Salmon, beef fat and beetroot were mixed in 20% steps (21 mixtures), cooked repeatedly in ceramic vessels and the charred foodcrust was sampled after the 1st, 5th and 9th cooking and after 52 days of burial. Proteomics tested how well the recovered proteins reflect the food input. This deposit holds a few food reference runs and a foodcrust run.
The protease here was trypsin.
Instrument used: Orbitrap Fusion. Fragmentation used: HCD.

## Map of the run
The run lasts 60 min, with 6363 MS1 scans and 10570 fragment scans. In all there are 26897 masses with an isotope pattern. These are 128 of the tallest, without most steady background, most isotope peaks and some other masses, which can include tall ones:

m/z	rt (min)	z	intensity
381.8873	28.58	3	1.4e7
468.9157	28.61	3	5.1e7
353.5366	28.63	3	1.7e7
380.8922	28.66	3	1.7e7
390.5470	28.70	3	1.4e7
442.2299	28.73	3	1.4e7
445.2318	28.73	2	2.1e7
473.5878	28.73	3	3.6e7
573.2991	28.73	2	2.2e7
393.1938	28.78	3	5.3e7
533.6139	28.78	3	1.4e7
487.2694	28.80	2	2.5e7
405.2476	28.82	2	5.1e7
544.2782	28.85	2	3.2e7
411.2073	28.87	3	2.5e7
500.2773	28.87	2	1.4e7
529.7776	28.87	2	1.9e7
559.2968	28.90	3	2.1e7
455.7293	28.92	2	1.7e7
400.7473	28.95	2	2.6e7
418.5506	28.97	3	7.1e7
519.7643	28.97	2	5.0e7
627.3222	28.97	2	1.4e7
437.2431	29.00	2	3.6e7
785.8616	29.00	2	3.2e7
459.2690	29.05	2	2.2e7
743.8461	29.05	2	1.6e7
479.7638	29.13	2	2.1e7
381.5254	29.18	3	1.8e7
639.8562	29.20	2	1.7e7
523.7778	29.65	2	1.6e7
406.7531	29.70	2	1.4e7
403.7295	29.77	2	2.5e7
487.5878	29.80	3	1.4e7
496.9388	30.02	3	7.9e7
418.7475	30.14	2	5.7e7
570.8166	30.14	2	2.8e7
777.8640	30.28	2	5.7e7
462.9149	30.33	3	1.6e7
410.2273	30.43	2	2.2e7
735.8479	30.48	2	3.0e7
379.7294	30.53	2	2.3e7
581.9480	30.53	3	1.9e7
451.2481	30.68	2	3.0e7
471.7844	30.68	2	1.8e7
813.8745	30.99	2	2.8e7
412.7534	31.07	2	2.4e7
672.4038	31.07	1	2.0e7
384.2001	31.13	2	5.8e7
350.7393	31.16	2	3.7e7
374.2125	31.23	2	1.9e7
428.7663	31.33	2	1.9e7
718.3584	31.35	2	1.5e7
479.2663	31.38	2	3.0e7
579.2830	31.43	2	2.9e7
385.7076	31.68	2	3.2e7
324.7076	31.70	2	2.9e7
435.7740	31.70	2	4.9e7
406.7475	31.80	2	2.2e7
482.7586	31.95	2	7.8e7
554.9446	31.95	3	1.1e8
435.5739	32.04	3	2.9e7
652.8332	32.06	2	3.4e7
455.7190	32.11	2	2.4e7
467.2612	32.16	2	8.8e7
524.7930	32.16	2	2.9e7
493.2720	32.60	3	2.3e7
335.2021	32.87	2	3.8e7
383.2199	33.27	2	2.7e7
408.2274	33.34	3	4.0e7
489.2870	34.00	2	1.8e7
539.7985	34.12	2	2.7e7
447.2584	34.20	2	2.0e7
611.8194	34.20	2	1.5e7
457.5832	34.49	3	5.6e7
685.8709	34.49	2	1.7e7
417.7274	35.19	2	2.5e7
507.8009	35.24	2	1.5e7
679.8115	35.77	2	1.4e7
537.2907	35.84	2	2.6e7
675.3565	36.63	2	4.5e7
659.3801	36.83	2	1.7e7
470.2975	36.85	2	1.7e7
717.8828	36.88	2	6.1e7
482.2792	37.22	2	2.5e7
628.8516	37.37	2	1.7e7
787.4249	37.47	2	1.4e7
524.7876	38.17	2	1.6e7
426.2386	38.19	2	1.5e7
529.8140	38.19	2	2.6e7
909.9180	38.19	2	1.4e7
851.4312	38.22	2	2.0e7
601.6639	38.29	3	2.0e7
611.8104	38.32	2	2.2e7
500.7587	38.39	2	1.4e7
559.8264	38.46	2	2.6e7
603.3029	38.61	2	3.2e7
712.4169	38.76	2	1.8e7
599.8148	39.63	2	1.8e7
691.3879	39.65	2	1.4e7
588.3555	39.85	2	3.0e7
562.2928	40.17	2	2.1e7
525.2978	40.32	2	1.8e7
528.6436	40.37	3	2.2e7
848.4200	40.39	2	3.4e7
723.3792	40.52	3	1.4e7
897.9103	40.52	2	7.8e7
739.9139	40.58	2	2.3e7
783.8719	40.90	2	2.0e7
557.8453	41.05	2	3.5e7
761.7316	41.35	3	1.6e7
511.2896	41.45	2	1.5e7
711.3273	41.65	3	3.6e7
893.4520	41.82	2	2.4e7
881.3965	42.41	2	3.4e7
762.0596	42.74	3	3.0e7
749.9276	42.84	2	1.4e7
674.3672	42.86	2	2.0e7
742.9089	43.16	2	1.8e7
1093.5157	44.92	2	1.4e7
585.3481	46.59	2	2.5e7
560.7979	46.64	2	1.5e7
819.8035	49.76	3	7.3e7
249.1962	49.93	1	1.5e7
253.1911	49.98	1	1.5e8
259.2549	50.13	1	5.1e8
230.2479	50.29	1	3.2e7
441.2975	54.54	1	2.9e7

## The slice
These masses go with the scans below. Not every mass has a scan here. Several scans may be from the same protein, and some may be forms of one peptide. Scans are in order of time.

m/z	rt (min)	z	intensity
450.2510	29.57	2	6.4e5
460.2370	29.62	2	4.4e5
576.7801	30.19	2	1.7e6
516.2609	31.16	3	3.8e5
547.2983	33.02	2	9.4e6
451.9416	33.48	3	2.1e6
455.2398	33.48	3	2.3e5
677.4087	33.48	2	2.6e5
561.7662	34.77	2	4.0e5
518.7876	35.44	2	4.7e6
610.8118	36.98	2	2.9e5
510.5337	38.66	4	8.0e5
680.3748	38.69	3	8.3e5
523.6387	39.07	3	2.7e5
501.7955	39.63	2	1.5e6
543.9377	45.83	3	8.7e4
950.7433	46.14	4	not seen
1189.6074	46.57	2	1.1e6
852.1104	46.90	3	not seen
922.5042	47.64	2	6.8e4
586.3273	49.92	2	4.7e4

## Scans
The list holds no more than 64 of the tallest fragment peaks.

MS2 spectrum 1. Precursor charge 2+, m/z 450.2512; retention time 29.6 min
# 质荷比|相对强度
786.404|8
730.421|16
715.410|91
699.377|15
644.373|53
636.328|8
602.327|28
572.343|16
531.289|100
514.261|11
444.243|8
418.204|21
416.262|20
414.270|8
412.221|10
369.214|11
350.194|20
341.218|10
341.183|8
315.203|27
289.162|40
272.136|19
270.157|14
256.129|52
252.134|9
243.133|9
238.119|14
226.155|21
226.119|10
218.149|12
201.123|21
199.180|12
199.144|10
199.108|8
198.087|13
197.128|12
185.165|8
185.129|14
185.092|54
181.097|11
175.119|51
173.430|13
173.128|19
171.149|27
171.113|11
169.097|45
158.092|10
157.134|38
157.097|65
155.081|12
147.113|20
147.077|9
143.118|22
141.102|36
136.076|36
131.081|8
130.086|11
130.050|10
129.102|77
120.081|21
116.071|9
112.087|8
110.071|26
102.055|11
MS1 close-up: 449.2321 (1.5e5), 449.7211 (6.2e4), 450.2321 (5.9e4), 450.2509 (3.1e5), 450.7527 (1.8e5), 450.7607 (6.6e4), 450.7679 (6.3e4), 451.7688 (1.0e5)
Suggested sequence: TPGIIENR (99%)
From: Sarcalumenin isoform X1 (LOC106601888, A0ABM3EKJ1, Salmo salar)
Annotation:
531.289,y4+
644.373,y5+
256.129,b3+
175.119,y1+
289.162,y2+
418.204,y3+
272.136,y2-NH3+
238.119,b3-H2O+
369.214,b4+
514.261,y4-NH3+
181.097,b2-H2O+
102.055,imm(E)
171.113,a2+
158.092,y1-NH3+
341.218,a4+
199.108,b2+
112.087,imm(R-NH3)

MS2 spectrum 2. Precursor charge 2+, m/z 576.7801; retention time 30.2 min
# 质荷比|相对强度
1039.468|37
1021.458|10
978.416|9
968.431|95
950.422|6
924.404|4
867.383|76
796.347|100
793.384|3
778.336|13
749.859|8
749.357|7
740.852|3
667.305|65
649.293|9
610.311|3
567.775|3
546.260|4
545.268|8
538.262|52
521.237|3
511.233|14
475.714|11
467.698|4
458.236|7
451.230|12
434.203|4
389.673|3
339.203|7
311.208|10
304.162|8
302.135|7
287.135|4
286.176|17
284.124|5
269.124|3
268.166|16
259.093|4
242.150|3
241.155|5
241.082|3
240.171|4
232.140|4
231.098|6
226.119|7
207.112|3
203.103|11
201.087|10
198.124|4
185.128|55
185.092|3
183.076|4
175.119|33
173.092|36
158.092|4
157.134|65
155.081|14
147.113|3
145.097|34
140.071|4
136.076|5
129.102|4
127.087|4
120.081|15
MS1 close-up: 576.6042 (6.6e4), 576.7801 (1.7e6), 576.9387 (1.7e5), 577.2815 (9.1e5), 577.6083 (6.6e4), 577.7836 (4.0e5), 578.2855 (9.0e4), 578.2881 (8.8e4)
Suggested sequence: LATAEESFER (99%)
From: Coatomer subunit epsilon (BVRB_8g201190, A0A0J8B9T6)
Annotation:
796.347,y6+
968.431,y8+
867.383,y7+
157.134,a2+
667.305,y5+
185.128,b2+
538.262,y4+
1039.468,y9+
173.092,int(AT)
145.097,int(AT-CO)
175.119,y1+
286.176,b3+
268.166,b3-H2O+
120.081,imm(F)
511.233,y9-H2O++
155.081,int(AT-H2O)
778.336,y6-H2O+
451.230,y3+
475.714,y8-H2O++
1021.458,y9-H2O+
201.087,int(AE)
649.293,y5-H2O+
304.162,y2+
339.203,b4-H2O+
302.135,int(TAE)
950.422,y8-H2O+
231.098,int(EE-CO)
284.124,int(TAE-H2O)
259.093,int(EE)
287.135,y2-NH3+
183.076,int(AE-H2O)
158.092,y1-NH3+
521.237,y4-NH3+
567.775,precursor-H2O++
241.082,int(EE-H2O)
389.673,y6-H2O++

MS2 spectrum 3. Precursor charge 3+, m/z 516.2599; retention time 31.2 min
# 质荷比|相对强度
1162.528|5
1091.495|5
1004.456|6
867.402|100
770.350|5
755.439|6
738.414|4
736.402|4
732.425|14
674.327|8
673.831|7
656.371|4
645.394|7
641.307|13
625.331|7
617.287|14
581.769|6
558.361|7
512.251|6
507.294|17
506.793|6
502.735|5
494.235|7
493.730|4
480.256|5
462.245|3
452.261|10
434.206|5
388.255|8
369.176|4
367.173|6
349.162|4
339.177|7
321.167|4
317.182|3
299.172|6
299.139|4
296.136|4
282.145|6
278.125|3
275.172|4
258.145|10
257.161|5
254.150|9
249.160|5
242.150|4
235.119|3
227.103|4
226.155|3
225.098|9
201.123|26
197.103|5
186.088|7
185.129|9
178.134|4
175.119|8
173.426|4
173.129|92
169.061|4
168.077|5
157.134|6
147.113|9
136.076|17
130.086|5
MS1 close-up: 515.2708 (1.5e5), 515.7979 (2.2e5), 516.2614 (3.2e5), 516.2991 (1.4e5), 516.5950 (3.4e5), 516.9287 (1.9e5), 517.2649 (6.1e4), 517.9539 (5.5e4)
Suggested sequence: TVIAASHPEFSTMR (99%)
From: Ubiquitin carboxyl-terminal hydrolase (BVRB_4g093360, A0A0J8BEJ3)
Annotation:
867.402,y7+
173.129,a2+
201.123,b2+
617.287,y11++
641.307,y5+
185.129,int(IA)
225.098,int(SH)
674.327,y12++ isotope
175.119,y1+
673.831,y12++
494.235,y4+
157.134,int(IA-CO)
1004.456,y8+
581.769,y10++
367.173,int(AASH)
197.103,int(SH-CO)
502.735,y8++
434.206,y7++
1162.528,y10+
770.350,y6+
1091.495,y9+
493.730,y8-H2O++
296.136,int(ASH)
227.103,int(PE)
278.125,int(ASH-H2O)
235.119,int(HP)

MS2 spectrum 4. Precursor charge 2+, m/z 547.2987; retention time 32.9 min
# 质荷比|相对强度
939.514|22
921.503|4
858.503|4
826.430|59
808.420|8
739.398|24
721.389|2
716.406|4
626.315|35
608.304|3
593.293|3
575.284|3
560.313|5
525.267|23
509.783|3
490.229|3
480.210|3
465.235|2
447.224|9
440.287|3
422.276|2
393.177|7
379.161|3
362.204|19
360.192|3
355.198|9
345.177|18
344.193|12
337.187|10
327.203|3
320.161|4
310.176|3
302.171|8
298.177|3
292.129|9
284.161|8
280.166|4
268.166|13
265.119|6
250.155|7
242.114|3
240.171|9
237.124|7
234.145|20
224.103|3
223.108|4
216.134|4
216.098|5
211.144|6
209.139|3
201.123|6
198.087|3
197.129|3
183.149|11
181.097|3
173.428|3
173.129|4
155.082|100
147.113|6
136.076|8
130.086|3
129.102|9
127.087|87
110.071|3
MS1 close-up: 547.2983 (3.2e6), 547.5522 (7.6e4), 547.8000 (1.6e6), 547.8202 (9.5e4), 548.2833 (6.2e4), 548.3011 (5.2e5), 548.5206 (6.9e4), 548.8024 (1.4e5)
Suggested sequence: no reliable match

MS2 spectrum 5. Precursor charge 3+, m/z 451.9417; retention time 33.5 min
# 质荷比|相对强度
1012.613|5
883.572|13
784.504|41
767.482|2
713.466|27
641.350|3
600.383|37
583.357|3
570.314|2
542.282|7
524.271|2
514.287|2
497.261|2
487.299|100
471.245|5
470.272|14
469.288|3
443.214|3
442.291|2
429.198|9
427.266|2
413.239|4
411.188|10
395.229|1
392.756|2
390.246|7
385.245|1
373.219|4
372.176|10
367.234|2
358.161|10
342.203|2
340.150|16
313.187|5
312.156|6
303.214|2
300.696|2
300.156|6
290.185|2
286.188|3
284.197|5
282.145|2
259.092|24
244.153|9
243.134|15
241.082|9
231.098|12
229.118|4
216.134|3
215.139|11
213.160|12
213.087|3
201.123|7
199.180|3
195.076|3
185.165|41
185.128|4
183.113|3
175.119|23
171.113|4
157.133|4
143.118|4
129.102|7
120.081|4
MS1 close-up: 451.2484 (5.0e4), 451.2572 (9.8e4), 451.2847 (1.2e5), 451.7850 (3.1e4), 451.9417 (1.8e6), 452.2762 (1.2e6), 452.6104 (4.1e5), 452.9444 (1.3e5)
Suggested sequence: VLEEVAIIPSKR (99%)
From: 40S ribosomal protein S17 (BVRB_4g097450, A0A0J8BAH7)
Annotation:
487.299,y4+
784.504,y7+
185.165,a2+
600.383,y5+
713.466,y6+
259.092,int(EE)
175.119,y1+
340.150,int(EEV-H2O)
243.134,int(LE)
470.272,y4-NH3+
883.572,y8+
213.160,b2+
231.098,int(EE-CO)
215.139,int(LE-CO)
372.176,int(LEE)
358.161,int(EEV)
241.082,int(EE-H2O)
429.198,int(EEVA)
244.153,y4++
390.246,y3+
201.123,int(EV-CO)
300.156,int(EVA)
1012.613,y9+
284.197,int(VAI)
313.187,int(PSK)
471.245,b4+
171.113,int(VA)
185.128,int(AI)
143.118,int(VA-CO)
229.118,int(EV)
373.219,y3-NH3+
157.133,int(AI-CO)
413.239,int(EVAI)
286.188,y2-NH3+
641.350,b6+
469.288,y4-H2O+
216.134,int(SK)
583.357,y5-NH3+
392.756,y7++
303.214,y2+
342.203,b3+
300.696,y5++
282.145,int(EVA-H2O)
570.314,b5+
767.482,y7-NH3+
442.291,y8++

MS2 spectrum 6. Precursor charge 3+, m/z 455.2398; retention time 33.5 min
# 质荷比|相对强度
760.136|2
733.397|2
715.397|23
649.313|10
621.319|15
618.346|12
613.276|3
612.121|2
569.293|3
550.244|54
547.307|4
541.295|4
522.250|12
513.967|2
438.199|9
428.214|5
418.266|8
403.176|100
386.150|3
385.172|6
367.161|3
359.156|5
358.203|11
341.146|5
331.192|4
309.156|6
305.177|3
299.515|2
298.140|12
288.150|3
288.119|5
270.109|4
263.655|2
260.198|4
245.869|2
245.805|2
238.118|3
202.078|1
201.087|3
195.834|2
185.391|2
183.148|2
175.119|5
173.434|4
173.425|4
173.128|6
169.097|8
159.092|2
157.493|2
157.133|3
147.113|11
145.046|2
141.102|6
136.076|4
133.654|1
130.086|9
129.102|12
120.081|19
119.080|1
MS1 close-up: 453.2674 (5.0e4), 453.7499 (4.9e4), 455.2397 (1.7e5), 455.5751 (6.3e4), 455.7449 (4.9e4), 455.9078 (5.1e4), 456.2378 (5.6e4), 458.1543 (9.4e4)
Suggested sequence: RMDFVPAESAIK (99%)
From: 40S ribosomal protein S17 (BVRB_4g097450, A0A0J8BAH7)
Annotation:
403.176,b3+
550.244,b4+
715.397,y7+
120.081,imm(F)
621.319,a5+
129.102,y1-H2O+
618.346,y6+
522.250,a4+
298.140,int(PAE)
358.203,y7++
147.113,y1+
649.313,b5+
130.086,y1-NH3+
418.266,y4+
169.097,int(PA)
141.102,int(PA-CO)
385.172,int(PAES)
359.156,int(AESA)
288.119,int(AES)
260.198,y2+
270.109,int(AES-H2O)
547.307,y5+
386.150,b3-NH3+
201.087,int(AE)
288.150,b2+
569.293,int(PAESAI)

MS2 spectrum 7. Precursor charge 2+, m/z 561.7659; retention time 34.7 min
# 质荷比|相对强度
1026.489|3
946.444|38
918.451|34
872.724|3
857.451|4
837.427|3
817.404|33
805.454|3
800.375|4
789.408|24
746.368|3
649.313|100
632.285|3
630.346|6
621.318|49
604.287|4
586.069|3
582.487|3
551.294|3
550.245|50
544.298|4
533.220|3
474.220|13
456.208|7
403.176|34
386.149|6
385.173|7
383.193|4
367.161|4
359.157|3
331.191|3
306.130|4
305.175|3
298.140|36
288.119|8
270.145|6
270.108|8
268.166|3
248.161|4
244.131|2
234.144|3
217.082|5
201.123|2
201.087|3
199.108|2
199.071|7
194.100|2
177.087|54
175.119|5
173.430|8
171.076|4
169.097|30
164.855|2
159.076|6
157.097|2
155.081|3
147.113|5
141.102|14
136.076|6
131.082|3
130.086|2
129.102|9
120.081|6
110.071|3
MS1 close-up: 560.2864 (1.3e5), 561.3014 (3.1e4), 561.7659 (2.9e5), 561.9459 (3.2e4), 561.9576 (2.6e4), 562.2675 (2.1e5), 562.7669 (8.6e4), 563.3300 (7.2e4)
Relative to scan 6, the neutral mass is about 241.18 Da lighter. Recurring here: scan 6's b3+, b4+ and b5+. Shifted by that mass: scan 6's y4+ to 177.087 (y2+ here), y5+ to 306.130 (y3+ here), y7+ to 474.220 (y5+ here).
Suggested sequence: RMDFVPAESA (99%)
From: 40S ribosomal protein S17 (BVRB_4g097450, A0A0J8BAH7)
Annotation:
649.313,b5+
177.087,y2+
550.245,b4+
621.318,a5+
946.444,b8+
298.140,int(PAE)
403.176,b3+
918.451,a8+
817.404,b7+
169.097,int(PA)
789.408,a7+
141.102,int(PA-CO)
474.220,y5+
288.119,y3-H2O+
456.208,y5-H2O+
385.173,int(PAES)
199.071,int(ES-H2O)
120.081,imm(F)
159.076,y2-H2O+
386.149,b3-NH3+
217.082,int(ES)
306.130,y3+
800.375,b7-NH3+
746.368,b6+
359.157,y4-H2O+
268.166,int(VPA)
201.087,int(AE)
533.220,b4-NH3+
632.285,b5-NH3+

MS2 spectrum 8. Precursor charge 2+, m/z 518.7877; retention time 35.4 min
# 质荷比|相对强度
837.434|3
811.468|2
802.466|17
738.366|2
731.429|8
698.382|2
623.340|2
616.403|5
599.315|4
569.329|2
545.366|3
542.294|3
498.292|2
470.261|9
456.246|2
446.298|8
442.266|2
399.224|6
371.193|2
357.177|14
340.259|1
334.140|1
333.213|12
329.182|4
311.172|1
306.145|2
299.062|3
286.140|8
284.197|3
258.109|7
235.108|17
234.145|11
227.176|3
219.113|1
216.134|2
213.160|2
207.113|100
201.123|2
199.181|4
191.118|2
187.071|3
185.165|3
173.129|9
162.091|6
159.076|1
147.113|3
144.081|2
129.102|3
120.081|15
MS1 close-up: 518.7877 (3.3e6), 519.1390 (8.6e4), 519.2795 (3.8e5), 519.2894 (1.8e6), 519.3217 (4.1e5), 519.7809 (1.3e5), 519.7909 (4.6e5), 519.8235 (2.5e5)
Suggested sequence: no peptide assigned

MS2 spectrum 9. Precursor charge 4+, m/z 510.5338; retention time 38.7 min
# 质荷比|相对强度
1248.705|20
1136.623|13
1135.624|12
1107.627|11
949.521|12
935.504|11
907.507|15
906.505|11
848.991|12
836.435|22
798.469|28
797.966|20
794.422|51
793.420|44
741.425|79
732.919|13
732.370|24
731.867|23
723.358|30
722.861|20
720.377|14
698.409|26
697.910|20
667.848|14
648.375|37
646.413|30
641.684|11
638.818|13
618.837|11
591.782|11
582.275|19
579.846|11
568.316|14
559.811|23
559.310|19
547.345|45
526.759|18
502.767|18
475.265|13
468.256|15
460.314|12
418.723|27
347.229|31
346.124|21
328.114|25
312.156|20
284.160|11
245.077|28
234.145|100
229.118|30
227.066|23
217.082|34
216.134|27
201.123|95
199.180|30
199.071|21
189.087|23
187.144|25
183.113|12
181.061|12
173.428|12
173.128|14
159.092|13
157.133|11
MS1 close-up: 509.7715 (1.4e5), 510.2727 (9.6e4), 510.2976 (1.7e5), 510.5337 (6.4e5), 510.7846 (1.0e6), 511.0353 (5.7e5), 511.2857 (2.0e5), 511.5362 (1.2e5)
Suggested sequence: VEDTLSVHRNELVSLLSK (99%)
From: Sucrose synthase (Q94G60)
Annotation:
234.145,y2+
201.123,a2+
741.425,y13++
547.345,y5+
648.375,y11++
347.229,y3+
229.118,b2+
646.413,y6+
798.469,y14++ isotope
216.134,y2-H2O+
698.409,y12++ isotope
328.114,int(EDT-H2O)
346.124,int(EDT)
697.910,y12++
797.966,y14++
732.919,y13-NH3++
460.314,y4+
579.846,y10++

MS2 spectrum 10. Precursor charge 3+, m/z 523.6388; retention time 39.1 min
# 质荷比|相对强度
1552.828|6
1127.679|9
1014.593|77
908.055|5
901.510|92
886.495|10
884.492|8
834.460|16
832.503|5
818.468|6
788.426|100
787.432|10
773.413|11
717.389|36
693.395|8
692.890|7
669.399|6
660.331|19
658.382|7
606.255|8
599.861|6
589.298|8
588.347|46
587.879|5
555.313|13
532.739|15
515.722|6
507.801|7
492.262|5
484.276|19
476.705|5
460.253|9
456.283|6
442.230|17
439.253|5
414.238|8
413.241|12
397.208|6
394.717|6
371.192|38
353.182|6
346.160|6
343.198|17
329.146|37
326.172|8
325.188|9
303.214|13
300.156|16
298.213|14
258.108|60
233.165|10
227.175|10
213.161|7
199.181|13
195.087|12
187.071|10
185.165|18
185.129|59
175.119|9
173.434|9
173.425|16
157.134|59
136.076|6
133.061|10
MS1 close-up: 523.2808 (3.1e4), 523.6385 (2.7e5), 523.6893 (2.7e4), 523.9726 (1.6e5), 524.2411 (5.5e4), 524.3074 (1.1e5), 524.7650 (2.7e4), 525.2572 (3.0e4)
Suggested sequence: LAADAILLAEGVERK (99%)
From: Ubiquitin carboxyl-terminal hydrolase (BVRB_4g093360, A0A0J8BEJ3)
Annotation:
788.426,y7+
901.510,y8+
1014.593,y9+
258.108,int(AAD)
157.134,a2+
185.129,b2+
588.347,y5+
371.192,b4+
329.146,int(AADA)
717.389,y6+
442.230,b5+
343.198,a4+
300.156,int(DAI)
298.213,int(AIL)
555.313,b6+
199.181,int(IL-CO)
303.214,y2+
413.241,int(DAIL)
187.071,int(AD)
227.175,int(IL)
1127.679,y10+
884.492,y8-NH3+
693.395,y13++ isotope
507.801,y9++
692.890,y13++
353.182,b4-H2O+
599.861,y11++
394.717,y7++

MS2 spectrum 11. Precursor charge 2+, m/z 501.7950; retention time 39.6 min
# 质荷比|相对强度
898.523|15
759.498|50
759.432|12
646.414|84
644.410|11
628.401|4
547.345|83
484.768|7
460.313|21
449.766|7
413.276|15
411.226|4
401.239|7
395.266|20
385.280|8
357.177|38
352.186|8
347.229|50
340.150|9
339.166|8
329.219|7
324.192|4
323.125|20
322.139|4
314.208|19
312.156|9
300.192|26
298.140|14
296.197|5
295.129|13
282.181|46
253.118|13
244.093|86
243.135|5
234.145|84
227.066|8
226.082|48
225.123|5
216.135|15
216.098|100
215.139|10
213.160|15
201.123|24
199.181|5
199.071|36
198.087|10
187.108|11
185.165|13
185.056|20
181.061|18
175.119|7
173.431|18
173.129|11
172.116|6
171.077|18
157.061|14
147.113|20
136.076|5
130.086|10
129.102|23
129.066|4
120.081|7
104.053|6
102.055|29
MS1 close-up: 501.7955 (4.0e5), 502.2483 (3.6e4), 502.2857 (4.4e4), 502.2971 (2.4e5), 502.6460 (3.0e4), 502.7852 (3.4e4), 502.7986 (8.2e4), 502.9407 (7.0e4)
Against scan 9, this peptide measures about 1036.53 Da lighter. The peaks in common include scan 9's y2+, y3+, y4+, y5+ and y6+.
Suggested sequence: NELVSLLSK (99%)
From: Sucrose synthase (Q94G60)
Annotation:
216.098,a2+
244.093,b2+
646.414,y6+
234.145,y2+
547.345,y5+
347.229,y3+
759.498,y7+
226.082,b2-H2O+
282.181,int(LVS-H2O)
357.177,b3+
102.055,imm(E)
300.192,int(LVS)
201.123,int(SL)
129.102,y1-H2O+
460.313,y4+
147.113,y1+
314.208,int(SLL)
216.135,y2-H2O+
213.160,int(LV)
413.276,int(LVSL)
185.165,int(LV-CO)
187.108,int(VS)
173.129,int(SL-CO)
215.139,int(EL-CO)
130.086,y1-NH3+
340.150,b3-NH3+
227.066,b2-NH3+
339.166,b3-H2O+
329.219,y3-H2O+
401.239,int(SLLS)
296.197,int(SLL-H2O)
243.135,int(EL)
225.123,int(EL-H2O)
628.401,y6-H2O+

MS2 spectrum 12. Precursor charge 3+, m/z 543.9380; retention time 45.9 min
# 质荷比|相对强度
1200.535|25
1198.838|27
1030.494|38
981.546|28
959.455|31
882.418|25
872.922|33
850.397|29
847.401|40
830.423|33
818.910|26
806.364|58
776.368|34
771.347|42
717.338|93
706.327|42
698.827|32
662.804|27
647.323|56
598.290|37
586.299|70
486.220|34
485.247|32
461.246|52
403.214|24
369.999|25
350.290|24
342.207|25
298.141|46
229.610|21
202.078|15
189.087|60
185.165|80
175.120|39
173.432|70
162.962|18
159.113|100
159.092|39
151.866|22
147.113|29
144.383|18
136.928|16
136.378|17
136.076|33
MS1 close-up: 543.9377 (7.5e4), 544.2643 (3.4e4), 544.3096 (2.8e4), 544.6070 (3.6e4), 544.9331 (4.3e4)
Suggested sequence: unknown

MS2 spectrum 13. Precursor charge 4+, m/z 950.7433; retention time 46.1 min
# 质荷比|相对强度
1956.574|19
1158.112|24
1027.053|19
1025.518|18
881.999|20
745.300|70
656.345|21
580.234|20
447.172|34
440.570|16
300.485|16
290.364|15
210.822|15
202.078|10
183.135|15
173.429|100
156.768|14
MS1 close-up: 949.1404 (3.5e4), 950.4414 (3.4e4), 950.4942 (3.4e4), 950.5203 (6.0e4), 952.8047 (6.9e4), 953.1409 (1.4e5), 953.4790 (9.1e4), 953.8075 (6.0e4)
Suggested sequence: unknown

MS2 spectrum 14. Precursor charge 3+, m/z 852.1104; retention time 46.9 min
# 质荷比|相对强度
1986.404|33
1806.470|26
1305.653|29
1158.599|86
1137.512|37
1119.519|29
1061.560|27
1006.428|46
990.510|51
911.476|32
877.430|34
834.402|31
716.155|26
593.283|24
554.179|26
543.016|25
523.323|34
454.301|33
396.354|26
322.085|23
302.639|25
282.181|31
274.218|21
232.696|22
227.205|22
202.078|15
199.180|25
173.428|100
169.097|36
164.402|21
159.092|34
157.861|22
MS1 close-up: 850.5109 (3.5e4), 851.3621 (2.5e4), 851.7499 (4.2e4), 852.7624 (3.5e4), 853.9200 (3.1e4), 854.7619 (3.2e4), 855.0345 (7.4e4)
Suggested sequence: not identified

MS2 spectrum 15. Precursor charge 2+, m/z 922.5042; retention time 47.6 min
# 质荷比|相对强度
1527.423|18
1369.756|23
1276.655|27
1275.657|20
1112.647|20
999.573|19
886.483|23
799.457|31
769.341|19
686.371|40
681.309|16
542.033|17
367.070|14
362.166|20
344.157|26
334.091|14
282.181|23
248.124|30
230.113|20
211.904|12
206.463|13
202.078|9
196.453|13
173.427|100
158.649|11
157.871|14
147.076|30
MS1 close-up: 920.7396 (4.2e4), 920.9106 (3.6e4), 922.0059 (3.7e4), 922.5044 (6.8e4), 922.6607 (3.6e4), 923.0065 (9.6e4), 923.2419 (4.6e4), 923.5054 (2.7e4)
Suggested sequence: VSEEKLISLLEQINTQ (99%)
From: Uncharacterized protein (BVRB_002480, A0A0J8B7X8)
Annotation:
686.371,b6+
799.457,b7+
147.076,y1+
248.124,y2+
344.157,y3-H2O+
1369.756,b12+
886.483,b8+
1112.647,b10+
362.166,y3+
230.113,y2-H2O+
999.573,b9+

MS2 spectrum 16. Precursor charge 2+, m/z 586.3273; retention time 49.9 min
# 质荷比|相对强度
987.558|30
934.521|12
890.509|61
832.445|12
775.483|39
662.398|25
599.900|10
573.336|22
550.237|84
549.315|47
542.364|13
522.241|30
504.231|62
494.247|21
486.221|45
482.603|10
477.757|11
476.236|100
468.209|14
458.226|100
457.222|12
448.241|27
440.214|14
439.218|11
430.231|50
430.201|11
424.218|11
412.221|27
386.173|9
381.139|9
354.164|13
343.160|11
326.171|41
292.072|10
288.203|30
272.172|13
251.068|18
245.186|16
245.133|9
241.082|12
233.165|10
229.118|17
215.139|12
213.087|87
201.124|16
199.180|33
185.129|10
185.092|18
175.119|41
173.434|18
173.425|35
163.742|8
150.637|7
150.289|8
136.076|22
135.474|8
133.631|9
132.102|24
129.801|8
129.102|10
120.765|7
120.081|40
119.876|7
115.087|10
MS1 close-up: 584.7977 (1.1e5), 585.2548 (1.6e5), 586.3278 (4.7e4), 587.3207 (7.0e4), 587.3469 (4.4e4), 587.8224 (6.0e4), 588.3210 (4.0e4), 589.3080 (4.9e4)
Suggested sequence: [Acetyl]-AAPDLLFNLR (99%)
From: Coatomer subunit epsilon (BVRB_8g201190, A0A0J8B9T6)
Annotation:
890.509,y7+
549.315,y4+
326.171,int(PDL)
175.119,y1+
120.081,imm(F)
775.483,y6+
288.203,y2+
987.558,y8+
662.398,y5+
185.092,b2+

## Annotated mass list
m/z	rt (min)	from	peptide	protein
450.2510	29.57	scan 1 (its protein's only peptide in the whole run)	TPGIIENR	Sarcalumenin isoform X1 (A0ABM3EKJ1) (rests on one peptide)
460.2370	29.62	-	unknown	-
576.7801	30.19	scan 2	LATAEESFER	Coatomer subunit epsilon (A0A0J8B9T6)
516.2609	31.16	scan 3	TVIAASHPEFSTMR	Ubiquitin carboxyl-terminal hydrolase (A0A0J8BEJ3)
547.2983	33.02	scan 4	unknown	-
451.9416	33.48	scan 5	VLEEVAIIPSKR	40S ribosomal protein S17 (A0A0J8BAH7)
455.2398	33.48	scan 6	RMDFVPAESAIK	40S ribosomal protein S17 (A0A0J8BAH7)
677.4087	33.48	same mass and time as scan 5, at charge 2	VLEEVAIIPSKR	40S ribosomal protein S17 (A0A0J8BAH7)
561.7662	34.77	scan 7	RMDFVPAESA	40S ribosomal protein S17 (A0A0J8BAH7)
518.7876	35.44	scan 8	unknown	-
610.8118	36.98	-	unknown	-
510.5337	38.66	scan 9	VEDTLSVHRNELVSLLSK	Sucrose synthase (Q94G60)
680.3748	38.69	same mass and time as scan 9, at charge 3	VEDTLSVHRNELVSLLSK	Sucrose synthase (Q94G60)
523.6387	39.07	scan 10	LAADAILLAEGVERK	Ubiquitin carboxyl-terminal hydrolase (A0A0J8BEJ3)
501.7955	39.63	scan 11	NELVSLLSK	Sucrose synthase (Q94G60)
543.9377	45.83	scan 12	unknown	-
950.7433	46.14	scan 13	unknown	-
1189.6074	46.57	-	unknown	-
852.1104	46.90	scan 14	unknown	-
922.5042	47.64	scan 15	VSEEKLISLLEQINTQ	Uncharacterized protein (A0A0J8B7X8)
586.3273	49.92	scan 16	[Acetyl]-AAPDLLFNLR	Coatomer subunit epsilon (A0A0J8B9T6)

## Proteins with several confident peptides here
- Scans 2 and 16: 2 peptides of Coatomer subunit epsilon (BVRB_8g201190, A0A0J8B9T6). These scans cover residues 2-11 and 274-283 of its 289 residues.
- Scans 3 and 10: 2 peptides of Ubiquitin carboxyl-terminal hydrolase (BVRB_4g093360, A0A0J8BEJ3). These scans cover residues 135-149 and 395-408 of its 796 residues.
- Scans 5, 6 and 7: 3 peptides of 40S ribosomal protein S17 (BVRB_4g097450, A0A0J8BAH7). These scans cover residues 34-45 and 81-92 of its 142 residues.
- Scans 9 and 11: 2 peptides of Sucrose synthase (Q94G60). These scans cover residues 15-32 of its 822 residues.